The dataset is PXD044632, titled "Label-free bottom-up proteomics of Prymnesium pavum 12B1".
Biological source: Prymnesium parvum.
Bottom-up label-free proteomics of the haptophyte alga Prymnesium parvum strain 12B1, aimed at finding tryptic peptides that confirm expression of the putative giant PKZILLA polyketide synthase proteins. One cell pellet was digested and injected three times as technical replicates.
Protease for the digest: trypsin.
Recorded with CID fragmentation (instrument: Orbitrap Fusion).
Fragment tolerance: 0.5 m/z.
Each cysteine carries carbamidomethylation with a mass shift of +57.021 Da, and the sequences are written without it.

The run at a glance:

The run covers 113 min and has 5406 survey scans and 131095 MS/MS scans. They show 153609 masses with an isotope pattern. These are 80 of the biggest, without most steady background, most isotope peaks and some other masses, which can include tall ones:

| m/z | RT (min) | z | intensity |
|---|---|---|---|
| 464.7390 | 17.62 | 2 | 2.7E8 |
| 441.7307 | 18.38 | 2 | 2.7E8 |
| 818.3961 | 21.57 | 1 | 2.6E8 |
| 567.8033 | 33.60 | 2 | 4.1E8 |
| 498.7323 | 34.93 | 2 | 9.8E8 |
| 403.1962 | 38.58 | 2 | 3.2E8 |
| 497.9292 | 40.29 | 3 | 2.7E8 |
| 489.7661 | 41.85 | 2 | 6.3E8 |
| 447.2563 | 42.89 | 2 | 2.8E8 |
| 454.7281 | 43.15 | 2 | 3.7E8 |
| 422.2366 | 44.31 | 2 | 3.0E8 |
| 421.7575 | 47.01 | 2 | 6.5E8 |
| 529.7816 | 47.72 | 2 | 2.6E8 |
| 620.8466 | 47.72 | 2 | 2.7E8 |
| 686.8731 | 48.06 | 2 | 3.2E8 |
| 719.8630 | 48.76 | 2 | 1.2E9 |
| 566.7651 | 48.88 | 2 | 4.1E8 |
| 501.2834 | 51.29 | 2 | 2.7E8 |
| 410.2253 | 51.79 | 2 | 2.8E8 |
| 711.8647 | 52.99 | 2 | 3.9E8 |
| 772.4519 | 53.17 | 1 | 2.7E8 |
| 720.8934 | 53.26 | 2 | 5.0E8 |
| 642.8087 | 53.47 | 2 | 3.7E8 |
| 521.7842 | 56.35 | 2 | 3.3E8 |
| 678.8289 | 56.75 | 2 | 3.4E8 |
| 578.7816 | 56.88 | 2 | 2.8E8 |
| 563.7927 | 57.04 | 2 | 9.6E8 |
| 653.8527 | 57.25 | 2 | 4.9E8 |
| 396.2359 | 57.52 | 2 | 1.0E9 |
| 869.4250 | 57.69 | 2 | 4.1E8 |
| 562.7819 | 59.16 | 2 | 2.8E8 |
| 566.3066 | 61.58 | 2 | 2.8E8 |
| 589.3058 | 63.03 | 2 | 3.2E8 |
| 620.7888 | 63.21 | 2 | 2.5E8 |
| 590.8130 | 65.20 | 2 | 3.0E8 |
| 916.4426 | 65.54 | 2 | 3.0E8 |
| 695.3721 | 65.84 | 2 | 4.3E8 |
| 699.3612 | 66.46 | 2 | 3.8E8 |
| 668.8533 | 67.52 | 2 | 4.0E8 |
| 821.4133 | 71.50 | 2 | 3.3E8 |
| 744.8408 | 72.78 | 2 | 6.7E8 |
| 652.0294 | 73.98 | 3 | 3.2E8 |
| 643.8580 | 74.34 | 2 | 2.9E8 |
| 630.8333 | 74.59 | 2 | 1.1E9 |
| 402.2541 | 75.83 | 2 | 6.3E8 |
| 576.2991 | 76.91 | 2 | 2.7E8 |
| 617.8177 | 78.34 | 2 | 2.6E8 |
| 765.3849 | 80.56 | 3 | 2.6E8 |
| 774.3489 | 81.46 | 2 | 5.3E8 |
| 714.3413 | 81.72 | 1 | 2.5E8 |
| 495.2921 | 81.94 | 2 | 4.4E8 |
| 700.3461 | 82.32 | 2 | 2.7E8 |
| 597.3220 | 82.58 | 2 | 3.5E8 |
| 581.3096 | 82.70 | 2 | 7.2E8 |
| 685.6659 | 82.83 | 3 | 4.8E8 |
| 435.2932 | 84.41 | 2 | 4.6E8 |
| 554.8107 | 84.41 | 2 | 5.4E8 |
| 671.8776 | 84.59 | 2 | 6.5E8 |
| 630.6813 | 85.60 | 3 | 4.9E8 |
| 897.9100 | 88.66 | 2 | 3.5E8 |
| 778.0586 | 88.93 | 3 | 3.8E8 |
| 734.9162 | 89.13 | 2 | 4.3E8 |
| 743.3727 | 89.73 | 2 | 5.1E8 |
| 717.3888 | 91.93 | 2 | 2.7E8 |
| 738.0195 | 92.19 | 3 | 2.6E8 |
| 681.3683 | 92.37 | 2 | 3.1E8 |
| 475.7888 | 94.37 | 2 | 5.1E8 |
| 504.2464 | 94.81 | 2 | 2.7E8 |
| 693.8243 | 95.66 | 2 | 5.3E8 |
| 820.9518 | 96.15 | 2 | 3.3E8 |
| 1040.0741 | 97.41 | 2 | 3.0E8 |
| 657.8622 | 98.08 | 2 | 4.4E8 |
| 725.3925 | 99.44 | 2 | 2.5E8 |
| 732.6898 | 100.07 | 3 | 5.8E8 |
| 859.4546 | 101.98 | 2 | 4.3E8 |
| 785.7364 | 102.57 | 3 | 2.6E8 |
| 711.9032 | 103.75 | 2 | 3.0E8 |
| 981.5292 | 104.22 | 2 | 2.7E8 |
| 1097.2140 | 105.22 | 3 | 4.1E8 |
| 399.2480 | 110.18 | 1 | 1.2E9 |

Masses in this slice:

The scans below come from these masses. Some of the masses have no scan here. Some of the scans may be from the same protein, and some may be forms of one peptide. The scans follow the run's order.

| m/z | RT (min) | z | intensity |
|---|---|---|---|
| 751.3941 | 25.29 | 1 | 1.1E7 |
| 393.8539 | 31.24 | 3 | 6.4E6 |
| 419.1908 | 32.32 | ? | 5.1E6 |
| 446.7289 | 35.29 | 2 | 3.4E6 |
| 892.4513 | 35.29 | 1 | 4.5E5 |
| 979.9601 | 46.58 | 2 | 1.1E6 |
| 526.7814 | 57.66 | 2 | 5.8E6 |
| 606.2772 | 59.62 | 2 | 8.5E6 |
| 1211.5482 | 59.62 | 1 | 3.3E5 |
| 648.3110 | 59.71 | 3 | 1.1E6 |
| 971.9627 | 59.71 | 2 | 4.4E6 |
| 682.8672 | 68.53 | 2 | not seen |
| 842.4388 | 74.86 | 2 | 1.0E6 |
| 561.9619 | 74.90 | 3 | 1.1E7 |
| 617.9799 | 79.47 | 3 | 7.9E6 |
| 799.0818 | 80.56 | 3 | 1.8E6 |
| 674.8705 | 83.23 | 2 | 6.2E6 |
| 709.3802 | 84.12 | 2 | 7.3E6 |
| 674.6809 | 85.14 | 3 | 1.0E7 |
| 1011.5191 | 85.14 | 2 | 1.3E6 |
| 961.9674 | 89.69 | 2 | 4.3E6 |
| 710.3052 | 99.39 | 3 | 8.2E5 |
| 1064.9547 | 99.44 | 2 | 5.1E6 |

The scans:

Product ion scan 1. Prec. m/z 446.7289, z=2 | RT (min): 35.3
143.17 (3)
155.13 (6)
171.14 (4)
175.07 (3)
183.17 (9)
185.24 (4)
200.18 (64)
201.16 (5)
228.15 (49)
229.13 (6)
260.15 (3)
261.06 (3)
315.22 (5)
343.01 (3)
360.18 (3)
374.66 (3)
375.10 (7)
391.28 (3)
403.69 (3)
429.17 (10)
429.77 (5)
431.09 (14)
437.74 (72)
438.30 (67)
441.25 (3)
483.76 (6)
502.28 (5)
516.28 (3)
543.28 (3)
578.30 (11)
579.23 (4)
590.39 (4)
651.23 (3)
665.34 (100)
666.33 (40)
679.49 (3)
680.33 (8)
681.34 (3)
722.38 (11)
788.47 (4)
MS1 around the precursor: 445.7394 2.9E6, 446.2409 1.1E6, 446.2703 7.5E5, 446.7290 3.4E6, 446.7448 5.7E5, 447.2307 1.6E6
Best hit: NLSSMVNK, 0.90
Explained peaks:
ion	m/z
a2	200.18
b2	228.15
y2	261.06
b3	315.22
y3	360.18
p-H2O++	437.74
b5-NH3	516.28
y5	578.30
y5 isotope	579.23
y6	665.34
y6 isotope	666.33

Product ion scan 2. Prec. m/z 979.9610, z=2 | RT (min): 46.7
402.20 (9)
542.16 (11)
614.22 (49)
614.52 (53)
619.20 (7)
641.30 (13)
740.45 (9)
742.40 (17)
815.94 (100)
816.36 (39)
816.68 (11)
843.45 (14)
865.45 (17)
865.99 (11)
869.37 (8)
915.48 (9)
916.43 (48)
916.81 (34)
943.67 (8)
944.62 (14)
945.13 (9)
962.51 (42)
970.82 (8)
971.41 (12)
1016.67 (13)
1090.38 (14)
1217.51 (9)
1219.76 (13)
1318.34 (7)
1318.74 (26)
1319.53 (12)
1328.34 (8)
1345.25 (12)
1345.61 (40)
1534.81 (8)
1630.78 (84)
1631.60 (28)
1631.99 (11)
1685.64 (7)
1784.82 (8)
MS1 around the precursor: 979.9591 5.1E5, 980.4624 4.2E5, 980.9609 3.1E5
Best hit: ASAVPSGAVEM(ox)SNQPDQVR, 0.99
Explained peaks:
ion	m/z
y3	402.20
a7	542.16
y5	614.52
b8	641.30
b9	740.45
y6	742.40
y15++	815.94
y16++	865.45
b10	869.37
y8	943.67
y18++	944.62
p-H2O++	970.82
b11	1016.67
y9	1090.38
b13	1217.51
y10	1219.76
y11	1318.74
b14	1345.61
y15	1630.78
y15 isotope	1631.60
b17	1685.64
b18	1784.82

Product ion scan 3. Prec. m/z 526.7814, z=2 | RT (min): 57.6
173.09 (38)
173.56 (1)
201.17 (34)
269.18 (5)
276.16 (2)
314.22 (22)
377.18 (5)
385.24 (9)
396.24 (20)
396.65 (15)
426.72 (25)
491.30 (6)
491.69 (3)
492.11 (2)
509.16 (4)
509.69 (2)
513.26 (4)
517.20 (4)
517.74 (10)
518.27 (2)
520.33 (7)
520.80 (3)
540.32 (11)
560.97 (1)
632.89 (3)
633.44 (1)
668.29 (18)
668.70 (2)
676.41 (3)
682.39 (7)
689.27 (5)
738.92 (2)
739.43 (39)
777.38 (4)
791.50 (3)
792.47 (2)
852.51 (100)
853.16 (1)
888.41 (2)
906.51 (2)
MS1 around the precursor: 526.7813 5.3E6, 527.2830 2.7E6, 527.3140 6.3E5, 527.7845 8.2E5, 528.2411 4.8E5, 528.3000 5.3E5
Best hit: SILAQYTEK, 0.99
Explained peaks:
ion	m/z
a2	173.09
b2	201.17
y2	276.16
b3	314.22
y3	377.18
b4	385.24
y7++	426.72
b5	513.26
p-H2O++	517.74
y4	540.32
y5	668.29
b6	676.41
y6	739.43
b7	777.38
y7	852.51
b8-H2O	888.41
b8	906.51

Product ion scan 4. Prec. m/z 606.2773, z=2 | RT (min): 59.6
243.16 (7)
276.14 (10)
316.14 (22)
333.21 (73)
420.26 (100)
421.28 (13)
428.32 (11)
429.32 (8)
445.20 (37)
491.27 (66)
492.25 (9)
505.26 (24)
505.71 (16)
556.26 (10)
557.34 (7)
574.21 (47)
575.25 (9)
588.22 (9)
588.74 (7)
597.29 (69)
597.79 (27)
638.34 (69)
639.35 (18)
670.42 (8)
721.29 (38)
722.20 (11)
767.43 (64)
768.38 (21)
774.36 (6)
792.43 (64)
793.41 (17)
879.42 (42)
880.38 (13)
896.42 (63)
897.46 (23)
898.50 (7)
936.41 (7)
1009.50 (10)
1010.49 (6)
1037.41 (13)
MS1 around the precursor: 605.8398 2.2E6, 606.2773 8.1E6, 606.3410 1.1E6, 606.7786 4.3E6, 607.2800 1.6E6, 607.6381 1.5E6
Best hit: SDIEEFASGTR, 0.99
Explained peaks:
ion	m/z
y2	276.14
b3	316.14
y3	333.21
y4	420.26
y4 isotope	421.28
b4	445.20
y5	491.27
y5 isotope	492.25
y9++	505.26
b5-H2O	556.26
b5	574.21
b5 isotope	575.25
p-H2O++	597.29
y6	638.34
y6 isotope	639.35
b6	721.29
b6 isotope	722.20
y7	767.43
y7 isotope	768.38
b7-H2O	774.36
b7	792.43
b7 isotope	793.41
b8	879.42
b8 isotope	880.38
y8	896.42
y8 isotope	897.46
b9	936.41
y9	1009.50
y9 isotope	1010.49
b10	1037.41

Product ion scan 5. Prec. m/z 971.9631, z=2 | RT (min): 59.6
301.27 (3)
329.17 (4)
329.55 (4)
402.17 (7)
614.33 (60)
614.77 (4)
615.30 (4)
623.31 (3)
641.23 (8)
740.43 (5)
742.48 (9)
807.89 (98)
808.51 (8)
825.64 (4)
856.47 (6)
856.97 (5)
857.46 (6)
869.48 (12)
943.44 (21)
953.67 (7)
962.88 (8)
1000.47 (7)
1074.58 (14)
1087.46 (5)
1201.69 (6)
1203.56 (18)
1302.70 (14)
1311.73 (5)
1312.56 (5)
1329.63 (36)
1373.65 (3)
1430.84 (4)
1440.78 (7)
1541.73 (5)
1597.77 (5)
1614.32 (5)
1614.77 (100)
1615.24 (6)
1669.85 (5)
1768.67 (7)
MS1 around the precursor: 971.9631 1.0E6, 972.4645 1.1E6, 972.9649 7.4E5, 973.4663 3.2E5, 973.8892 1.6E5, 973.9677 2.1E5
Compared with scan 2, the neutral mass is about 16.00 Da lighter. The peaks in common include that scan's b8, b9, b10, y3, y5, y6 and y8. Shifted by that mass: scan 2's b11 to 1000.47, b13 to 1201.69, b14 to 1329.63, b17 to 1669.85, b18 to 1768.67.
Best hit: ASAVPSGAVEMSNQPDQVR, 0.99
Explained peaks:
ion	m/z
a4	301.27
b4	329.17
y3	402.17
y5	614.33
b8-H2O	623.31
b8	641.23
b9	740.43
y6	742.48
y15++	807.89
y7	856.47
b10	869.48
y8	943.44
p-H2O++	962.88
b11	1000.47
y9	1074.58
b12	1087.46
b13	1201.69
y10	1203.56
y11	1302.70
b14-H2O	1311.73
b14	1329.63
y12	1373.65
y13	1430.84
b16	1541.73
y15-NH3	1597.77
y15	1614.77
b17	1669.85
b18	1768.67

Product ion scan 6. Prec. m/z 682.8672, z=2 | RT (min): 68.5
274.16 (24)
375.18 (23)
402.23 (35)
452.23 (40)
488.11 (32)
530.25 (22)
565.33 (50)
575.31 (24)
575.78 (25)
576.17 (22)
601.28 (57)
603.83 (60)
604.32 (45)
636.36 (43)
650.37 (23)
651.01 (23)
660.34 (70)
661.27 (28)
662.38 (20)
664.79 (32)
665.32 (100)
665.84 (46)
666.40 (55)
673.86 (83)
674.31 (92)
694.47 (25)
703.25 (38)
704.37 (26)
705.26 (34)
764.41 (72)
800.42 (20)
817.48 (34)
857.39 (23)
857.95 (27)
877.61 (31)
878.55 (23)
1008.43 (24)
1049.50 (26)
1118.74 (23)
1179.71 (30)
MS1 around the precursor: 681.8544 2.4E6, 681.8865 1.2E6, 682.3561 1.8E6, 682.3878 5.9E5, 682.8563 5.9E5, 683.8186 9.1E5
Best hit: VM(ox)QLIQAYQVR, 0.99
Explained peaks:
ion	m/z
y2	274.16
b3	375.18
y3	402.23
b4	488.11
y4	565.33
b5	601.28
y5	636.36
p-H2O++	673.86
y6	764.41
b7	800.42
y7	877.61
y9	1118.74

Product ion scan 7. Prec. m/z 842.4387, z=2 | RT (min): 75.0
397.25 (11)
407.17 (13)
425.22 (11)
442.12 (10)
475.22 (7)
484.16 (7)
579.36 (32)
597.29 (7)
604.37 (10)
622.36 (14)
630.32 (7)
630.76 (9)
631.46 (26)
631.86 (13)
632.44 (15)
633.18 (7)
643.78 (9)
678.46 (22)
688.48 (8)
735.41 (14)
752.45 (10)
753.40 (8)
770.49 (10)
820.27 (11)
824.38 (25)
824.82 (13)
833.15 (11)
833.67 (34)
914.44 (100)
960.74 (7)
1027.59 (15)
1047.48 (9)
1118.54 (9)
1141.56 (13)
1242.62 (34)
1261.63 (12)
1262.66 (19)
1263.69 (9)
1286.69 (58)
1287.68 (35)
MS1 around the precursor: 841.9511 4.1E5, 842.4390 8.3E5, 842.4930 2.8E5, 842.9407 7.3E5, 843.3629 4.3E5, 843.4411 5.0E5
Best hit: VGTAITNLPEGFTAHR, 0.99
Explained peaks:
ion	m/z
b5	442.12
y4	484.16
y5	631.46
y12++	678.46
y6	688.48
b8-H2O	752.45
b8	770.49
p-H2O++	833.67
y8	914.44
y9	1027.59
y10	1141.56
y11	1242.62

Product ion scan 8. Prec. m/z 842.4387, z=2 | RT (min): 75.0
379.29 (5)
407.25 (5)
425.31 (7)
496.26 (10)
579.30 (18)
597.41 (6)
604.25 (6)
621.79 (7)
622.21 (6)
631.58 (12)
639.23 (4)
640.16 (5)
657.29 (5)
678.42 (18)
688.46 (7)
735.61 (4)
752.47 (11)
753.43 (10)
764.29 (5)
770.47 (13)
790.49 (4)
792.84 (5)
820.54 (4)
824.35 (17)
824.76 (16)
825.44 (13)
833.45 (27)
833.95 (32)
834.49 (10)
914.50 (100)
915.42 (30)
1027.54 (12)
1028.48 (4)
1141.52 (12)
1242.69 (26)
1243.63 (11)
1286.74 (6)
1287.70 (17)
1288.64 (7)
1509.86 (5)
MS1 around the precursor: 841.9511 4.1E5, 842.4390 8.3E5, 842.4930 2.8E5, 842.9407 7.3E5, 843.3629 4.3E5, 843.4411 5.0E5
Same precursor as scan 7 and at about the same time. Recurring here: that scan's b8, y6, y8, y9, y10, y11 and y12++.
Best hit: VGTAITNLPEGFTAHR, 0.99
Explained peaks:
ion	m/z
b5-NH3	425.31
y11++	621.79
b7	657.29
y12++	678.42
y6	688.46
b8-H2O	752.47
b8	770.47
y15++	792.84
p-H2O++	833.45
y8	914.50
y8 isotope	915.42
y9	1027.54
y9 isotope	1028.48
y10	1141.52
y11	1242.69
y11 isotope	1243.63

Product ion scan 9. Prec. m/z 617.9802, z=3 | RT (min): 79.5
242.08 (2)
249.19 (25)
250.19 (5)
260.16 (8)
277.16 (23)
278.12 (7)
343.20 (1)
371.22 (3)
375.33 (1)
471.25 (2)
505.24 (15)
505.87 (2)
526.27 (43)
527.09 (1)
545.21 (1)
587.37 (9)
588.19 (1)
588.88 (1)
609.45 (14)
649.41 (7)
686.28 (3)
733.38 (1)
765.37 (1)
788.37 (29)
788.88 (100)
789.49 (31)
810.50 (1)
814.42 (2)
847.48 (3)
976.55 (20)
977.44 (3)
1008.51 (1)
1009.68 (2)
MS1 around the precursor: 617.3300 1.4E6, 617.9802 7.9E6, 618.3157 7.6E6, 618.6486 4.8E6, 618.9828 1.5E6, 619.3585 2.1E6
Best hit: YLPDVTTELTSDDKVR, 0.60 or other, 0.40
Explained peaks:
ion	m/z
a2	249.19
b2-NH3	260.16
b2	277.16
y14+++	526.27
y14++	788.88
b14++	789.49

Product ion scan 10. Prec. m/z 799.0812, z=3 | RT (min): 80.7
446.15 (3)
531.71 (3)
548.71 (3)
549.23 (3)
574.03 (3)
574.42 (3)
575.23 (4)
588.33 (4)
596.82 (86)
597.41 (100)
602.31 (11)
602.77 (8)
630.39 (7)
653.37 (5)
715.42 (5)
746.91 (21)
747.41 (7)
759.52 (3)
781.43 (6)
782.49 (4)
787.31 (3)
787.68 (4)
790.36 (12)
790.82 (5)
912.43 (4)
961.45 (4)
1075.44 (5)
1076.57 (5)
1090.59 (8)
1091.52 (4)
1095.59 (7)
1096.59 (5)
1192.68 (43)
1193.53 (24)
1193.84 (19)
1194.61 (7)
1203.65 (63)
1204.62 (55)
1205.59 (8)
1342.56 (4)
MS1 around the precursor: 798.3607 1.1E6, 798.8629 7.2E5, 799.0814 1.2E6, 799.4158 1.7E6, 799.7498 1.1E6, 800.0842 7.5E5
Best hit: MDAGAKPGQSFIPPPNINAGATLK, 0.90
Explained peaks:
ion	m/z
b5	446.15
b6	574.42
y12++	596.82
b12++	602.31
y8	787.68
y22++	1075.44
b11	1090.59
b11 isotope	1091.52
y11	1095.59
y11 isotope	1096.59
y12	1192.68
y12 isotope	1193.53
b12	1203.65
b12 isotope	1204.62

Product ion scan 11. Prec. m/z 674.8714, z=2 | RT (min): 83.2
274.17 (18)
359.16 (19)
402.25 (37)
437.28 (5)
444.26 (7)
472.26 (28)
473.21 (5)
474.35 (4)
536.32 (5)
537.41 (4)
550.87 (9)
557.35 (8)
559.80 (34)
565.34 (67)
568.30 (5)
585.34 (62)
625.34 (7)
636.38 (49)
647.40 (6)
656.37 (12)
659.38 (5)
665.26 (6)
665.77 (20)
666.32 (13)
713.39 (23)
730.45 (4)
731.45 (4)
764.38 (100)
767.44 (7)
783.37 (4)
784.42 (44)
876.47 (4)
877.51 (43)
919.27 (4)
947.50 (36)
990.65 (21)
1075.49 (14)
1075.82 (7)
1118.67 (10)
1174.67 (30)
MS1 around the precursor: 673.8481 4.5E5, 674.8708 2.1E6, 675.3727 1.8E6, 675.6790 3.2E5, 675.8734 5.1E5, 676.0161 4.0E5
Against scan 6, the neutral mass is about 15.99 Da lighter. Shared peaks include that scan's y2, y3, y4, y5, y6, y7 and y9. Moved by the same mass: that scan's b3 to 359.16, b4 to 472.26, b5 to 585.34, b7 to 784.42.
Best hit: VMQLIQAYQVR, 0.99
Explained peaks:
ion	m/z
y2	274.17
b3	359.16
y3	402.25
a4	444.26
b4	472.26
b4 isotope	473.21
a5	557.35
y9++	559.80
y4	565.34
b5-NH3	568.30
b5	585.34
y10++	625.34
y5	636.38
p-H2O++	665.77
b6	713.39
y6	764.38
b7-NH3	767.44
b7	784.42
y7	877.51
b8	947.50
y8	990.65
b9	1075.49
y9	1118.67
b10	1174.67

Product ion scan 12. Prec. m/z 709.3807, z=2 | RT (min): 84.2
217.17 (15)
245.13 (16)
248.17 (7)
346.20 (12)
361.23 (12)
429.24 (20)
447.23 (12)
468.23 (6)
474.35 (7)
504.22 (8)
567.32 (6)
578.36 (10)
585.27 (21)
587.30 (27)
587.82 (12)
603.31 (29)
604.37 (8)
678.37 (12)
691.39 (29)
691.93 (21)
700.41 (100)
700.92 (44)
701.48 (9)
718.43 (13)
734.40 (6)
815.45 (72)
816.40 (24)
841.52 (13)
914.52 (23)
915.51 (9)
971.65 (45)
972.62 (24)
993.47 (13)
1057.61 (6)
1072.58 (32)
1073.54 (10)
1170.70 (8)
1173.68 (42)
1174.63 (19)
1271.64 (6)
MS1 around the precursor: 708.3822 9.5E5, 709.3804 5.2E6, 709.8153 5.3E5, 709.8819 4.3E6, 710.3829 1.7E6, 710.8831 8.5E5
Best hit: MLTTGVDPEILTK, 0.99
Explained peaks:
ion	m/z
a2	217.17
b2	245.13
y2	248.17
b3	346.20
y3	361.23
b4-H2O	429.24
b4	447.23
y4	474.35
b5	504.22
y11-H2O++	578.36
b6-H2O	585.27
y11++	587.30
b6 or y5	603.31
b7	718.43
y7	815.45
y7 isotope	816.40
y8	914.52
y8 isotope	915.51
y9	971.65
y9 isotope	972.62
b10	1057.61
y10	1072.58
y10 isotope	1073.54
b11	1170.70
y11	1173.68
y11 isotope	1174.63
b12	1271.64

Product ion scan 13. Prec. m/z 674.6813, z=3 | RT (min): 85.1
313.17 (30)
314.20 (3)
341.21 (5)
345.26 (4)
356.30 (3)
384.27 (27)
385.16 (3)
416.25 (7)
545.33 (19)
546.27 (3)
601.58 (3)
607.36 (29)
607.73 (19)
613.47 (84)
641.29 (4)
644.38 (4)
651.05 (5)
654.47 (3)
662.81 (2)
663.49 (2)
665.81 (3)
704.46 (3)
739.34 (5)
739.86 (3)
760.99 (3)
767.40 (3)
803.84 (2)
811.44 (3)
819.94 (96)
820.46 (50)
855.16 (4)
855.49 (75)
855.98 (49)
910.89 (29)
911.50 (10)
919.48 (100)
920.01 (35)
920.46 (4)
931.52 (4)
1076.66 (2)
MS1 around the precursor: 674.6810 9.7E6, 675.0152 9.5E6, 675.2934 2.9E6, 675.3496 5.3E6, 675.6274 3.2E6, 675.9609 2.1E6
Best hit: AIQAPIFHVNGDDVEAVAR, 0.99
Explained peaks:
ion	m/z
b3	313.17
y3	345.26
a4	356.30
b4	384.27
b4 isotope	385.16
y4	416.25
y5	545.33
y17-H2O+++	607.36
y17+++	613.47
y12++	641.29
y6	644.38
b14++	739.34
b15++	803.84
y15++	819.94
y16++	855.49
y17-NH3++ or y17-H2O++	910.89
y17++	919.48
y9	931.52

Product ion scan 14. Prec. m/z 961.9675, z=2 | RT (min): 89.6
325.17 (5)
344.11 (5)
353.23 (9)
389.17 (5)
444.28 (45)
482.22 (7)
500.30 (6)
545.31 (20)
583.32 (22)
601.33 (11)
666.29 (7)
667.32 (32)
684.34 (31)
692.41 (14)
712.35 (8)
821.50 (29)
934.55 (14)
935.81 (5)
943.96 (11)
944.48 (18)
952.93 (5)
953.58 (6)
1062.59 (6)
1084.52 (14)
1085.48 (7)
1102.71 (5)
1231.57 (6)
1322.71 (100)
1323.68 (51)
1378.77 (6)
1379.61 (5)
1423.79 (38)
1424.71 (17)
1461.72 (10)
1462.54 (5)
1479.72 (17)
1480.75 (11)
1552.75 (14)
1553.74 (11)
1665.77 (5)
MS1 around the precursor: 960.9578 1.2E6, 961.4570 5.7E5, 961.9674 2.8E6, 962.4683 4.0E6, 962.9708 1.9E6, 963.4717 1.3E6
Best hit: EQIETPYQIEFTPAEK, 0.99
Explained peaks:
ion	m/z
b3-H2O	353.23
y4	444.28
b4-H2O	482.22
b4	500.30
y5	545.31
b5-H2O	583.32
b5	601.33
y6	692.41
y12++	712.35
y7	821.50
y8	934.55
p-H2O++	952.93
y9	1062.59
b9-H2O	1084.52
b9	1102.71
b10	1231.57
y11	1322.71
y11 isotope	1323.68
b11	1378.77
b11 isotope	1379.61
y12	1423.79
y12 isotope	1424.71
b12-H2O	1461.72
b12-H2O isotope	1462.54
b12	1479.72
b12 isotope	1480.75
y13	1552.75
y13 isotope	1553.74
y14	1665.77

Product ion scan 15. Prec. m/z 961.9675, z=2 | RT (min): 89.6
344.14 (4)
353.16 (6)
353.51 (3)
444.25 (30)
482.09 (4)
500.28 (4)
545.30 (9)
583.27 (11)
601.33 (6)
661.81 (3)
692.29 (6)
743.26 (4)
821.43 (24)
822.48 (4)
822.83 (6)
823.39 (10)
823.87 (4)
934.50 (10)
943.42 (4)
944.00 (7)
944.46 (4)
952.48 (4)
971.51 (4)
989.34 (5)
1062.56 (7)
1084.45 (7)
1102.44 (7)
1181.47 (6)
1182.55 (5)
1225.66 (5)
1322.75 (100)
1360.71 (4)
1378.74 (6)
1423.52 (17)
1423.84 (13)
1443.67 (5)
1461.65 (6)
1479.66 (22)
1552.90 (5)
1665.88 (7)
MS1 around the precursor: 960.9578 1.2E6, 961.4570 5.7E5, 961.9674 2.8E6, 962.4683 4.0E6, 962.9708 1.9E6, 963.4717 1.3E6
Same precursor as scan 14 and at about the same time. The peaks in common include scan 14's y6, y7, y8, y9, y11, y12, y13 and y14.
Best hit: EQIETPYQIEFTPAEK, 0.99
Explained peaks:
ion	m/z
b3-H2O	353.16
y4	444.25
b4-H2O	482.09
b4	500.28
y5	545.30
b5-H2O	583.27
b5	601.33
y11++	661.81
y6	692.29
y7	821.43
y7 isotope	822.48
y8	934.50
b8-H2O	971.51
b8	989.34
y9	1062.56
b9-H2O	1084.45
b9	1102.44
y10	1225.66
y11	1322.75
b11-H2O	1360.71
b11	1378.74
y12	1423.84
b12-H2O	1461.65
b12	1479.66
y13	1552.90
y14	1665.88

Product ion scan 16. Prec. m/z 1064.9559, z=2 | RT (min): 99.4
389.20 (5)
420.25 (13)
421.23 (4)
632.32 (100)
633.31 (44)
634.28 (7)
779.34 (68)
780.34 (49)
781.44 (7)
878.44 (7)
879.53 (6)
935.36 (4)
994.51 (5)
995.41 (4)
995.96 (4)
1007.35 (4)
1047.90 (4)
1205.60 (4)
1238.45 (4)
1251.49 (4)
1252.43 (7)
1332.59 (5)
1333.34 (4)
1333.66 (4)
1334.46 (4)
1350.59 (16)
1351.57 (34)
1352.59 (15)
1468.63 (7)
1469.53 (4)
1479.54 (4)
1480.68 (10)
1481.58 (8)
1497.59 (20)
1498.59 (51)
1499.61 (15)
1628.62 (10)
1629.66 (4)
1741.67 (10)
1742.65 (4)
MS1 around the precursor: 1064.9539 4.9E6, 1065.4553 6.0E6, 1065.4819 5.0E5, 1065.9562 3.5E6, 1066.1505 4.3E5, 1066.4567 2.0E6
Best hit: FLQLCDDDEDVFPDTSGR, 0.90
Explained peaks:
ion	m/z
b3	389.20
y4	420.25
y4 isotope	421.23
y6	632.32
y6 isotope	633.31
y7	779.34
y8	878.44
y16++	935.36
b8	1007.35
b10	1251.49
b11-H2O	1332.59
b11	1350.59
y12	1352.59
b12-H2O	1479.54
b12-NH3	1480.68
b12-NH3 isotope	1481.58
b12	1497.59

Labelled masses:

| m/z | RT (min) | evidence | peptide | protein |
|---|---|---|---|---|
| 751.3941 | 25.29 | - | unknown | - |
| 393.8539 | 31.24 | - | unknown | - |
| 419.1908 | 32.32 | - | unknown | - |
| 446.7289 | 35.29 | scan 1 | NLSSMVNK | 2-oxoglutarate dehydrogenase, mitochondrial (A0AB34J521) |
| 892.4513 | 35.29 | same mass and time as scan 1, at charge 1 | NLSSMVNK | 2-oxoglutarate dehydrogenase, mitochondrial (A0AB34J521) |
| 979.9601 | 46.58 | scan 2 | ASAVPSGAVEM(ox)SNQPDQVR | 2-oxoglutarate dehydrogenase, mitochondrial (A0AB34J521) |
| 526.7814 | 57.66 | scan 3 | SILAQYTEK | 2-oxoglutarate dehydrogenase, mitochondrial (A0AB34J521) |
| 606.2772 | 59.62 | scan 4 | SDIEEFASGTR | 2-oxoglutarate dehydrogenase, mitochondrial (A0AB34J521) |
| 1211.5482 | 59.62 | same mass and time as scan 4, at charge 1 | SDIEEFASGTR | 2-oxoglutarate dehydrogenase, mitochondrial (A0AB34J521) |
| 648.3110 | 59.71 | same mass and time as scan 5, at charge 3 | ASAVPSGAVEMSNQPDQVR | 2-oxoglutarate dehydrogenase, mitochondrial (A0AB34J521) |
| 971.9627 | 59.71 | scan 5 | ASAVPSGAVEMSNQPDQVR | 2-oxoglutarate dehydrogenase, mitochondrial (A0AB34J521) |
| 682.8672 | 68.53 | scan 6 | VM(ox)QLIQAYQVR | 2-oxoglutarate dehydrogenase, mitochondrial (A0AB34J521) |
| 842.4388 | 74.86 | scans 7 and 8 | VGTAITNLPEGFTAHR | 2-oxoglutarate dehydrogenase, mitochondrial (A0AB34J521) |
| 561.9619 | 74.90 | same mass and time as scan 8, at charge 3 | VGTAITNLPEGFTAHR | 2-oxoglutarate dehydrogenase, mitochondrial (A0AB34J521) |
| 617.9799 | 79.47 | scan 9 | YLPDVTTELTSDDKVR (uncertain) | 2-oxoglutarate dehydrogenase, mitochondrial (A0AB34J521), if the peptide is right |
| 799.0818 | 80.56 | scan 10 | MDAGAKPGQSFIPPPNINAGATLK | 2-oxoglutarate dehydrogenase, mitochondrial (A0AB34J521) |
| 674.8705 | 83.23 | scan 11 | VMQLIQAYQVR | 2-oxoglutarate dehydrogenase, mitochondrial (A0AB34J521) |
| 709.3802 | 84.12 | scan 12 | MLTTGVDPEILTK | 2-oxoglutarate dehydrogenase, mitochondrial (A0AB34J521) |
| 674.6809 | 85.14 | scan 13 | AIQAPIFHVNGDDVEAVAR | 2-oxoglutarate dehydrogenase, mitochondrial (A0AB34J521) |
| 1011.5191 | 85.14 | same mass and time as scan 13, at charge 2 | AIQAPIFHVNGDDVEAVAR | 2-oxoglutarate dehydrogenase, mitochondrial (A0AB34J521) |
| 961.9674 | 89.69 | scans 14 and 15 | EQIETPYQIEFTPAEK | 2-oxoglutarate dehydrogenase, mitochondrial (A0AB34J521) |
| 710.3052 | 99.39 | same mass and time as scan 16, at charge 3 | FLQLCDDDEDVFPDTSGR | 2-oxoglutarate dehydrogenase, mitochondrial (A0AB34J521) |
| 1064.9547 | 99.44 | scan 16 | FLQLCDDDEDVFPDTSGR | 2-oxoglutarate dehydrogenase, mitochondrial (A0AB34J521) |

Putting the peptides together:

- Scans 1, 2, 3, 4, 5, 6, 7, 8, 10, 11, 12, 13, 14, 15 and 16: 11 peptides of 2-oxoglutarate dehydrogenase, mitochondrial (AB1Y20_005154, A0AB34J521). These scans cover residues 79-132, 226-241, 574-592, 642-650, 664-671, 707-735, 901-918 and 970-980 of its 1116 residues. Scan 9 may belong here too.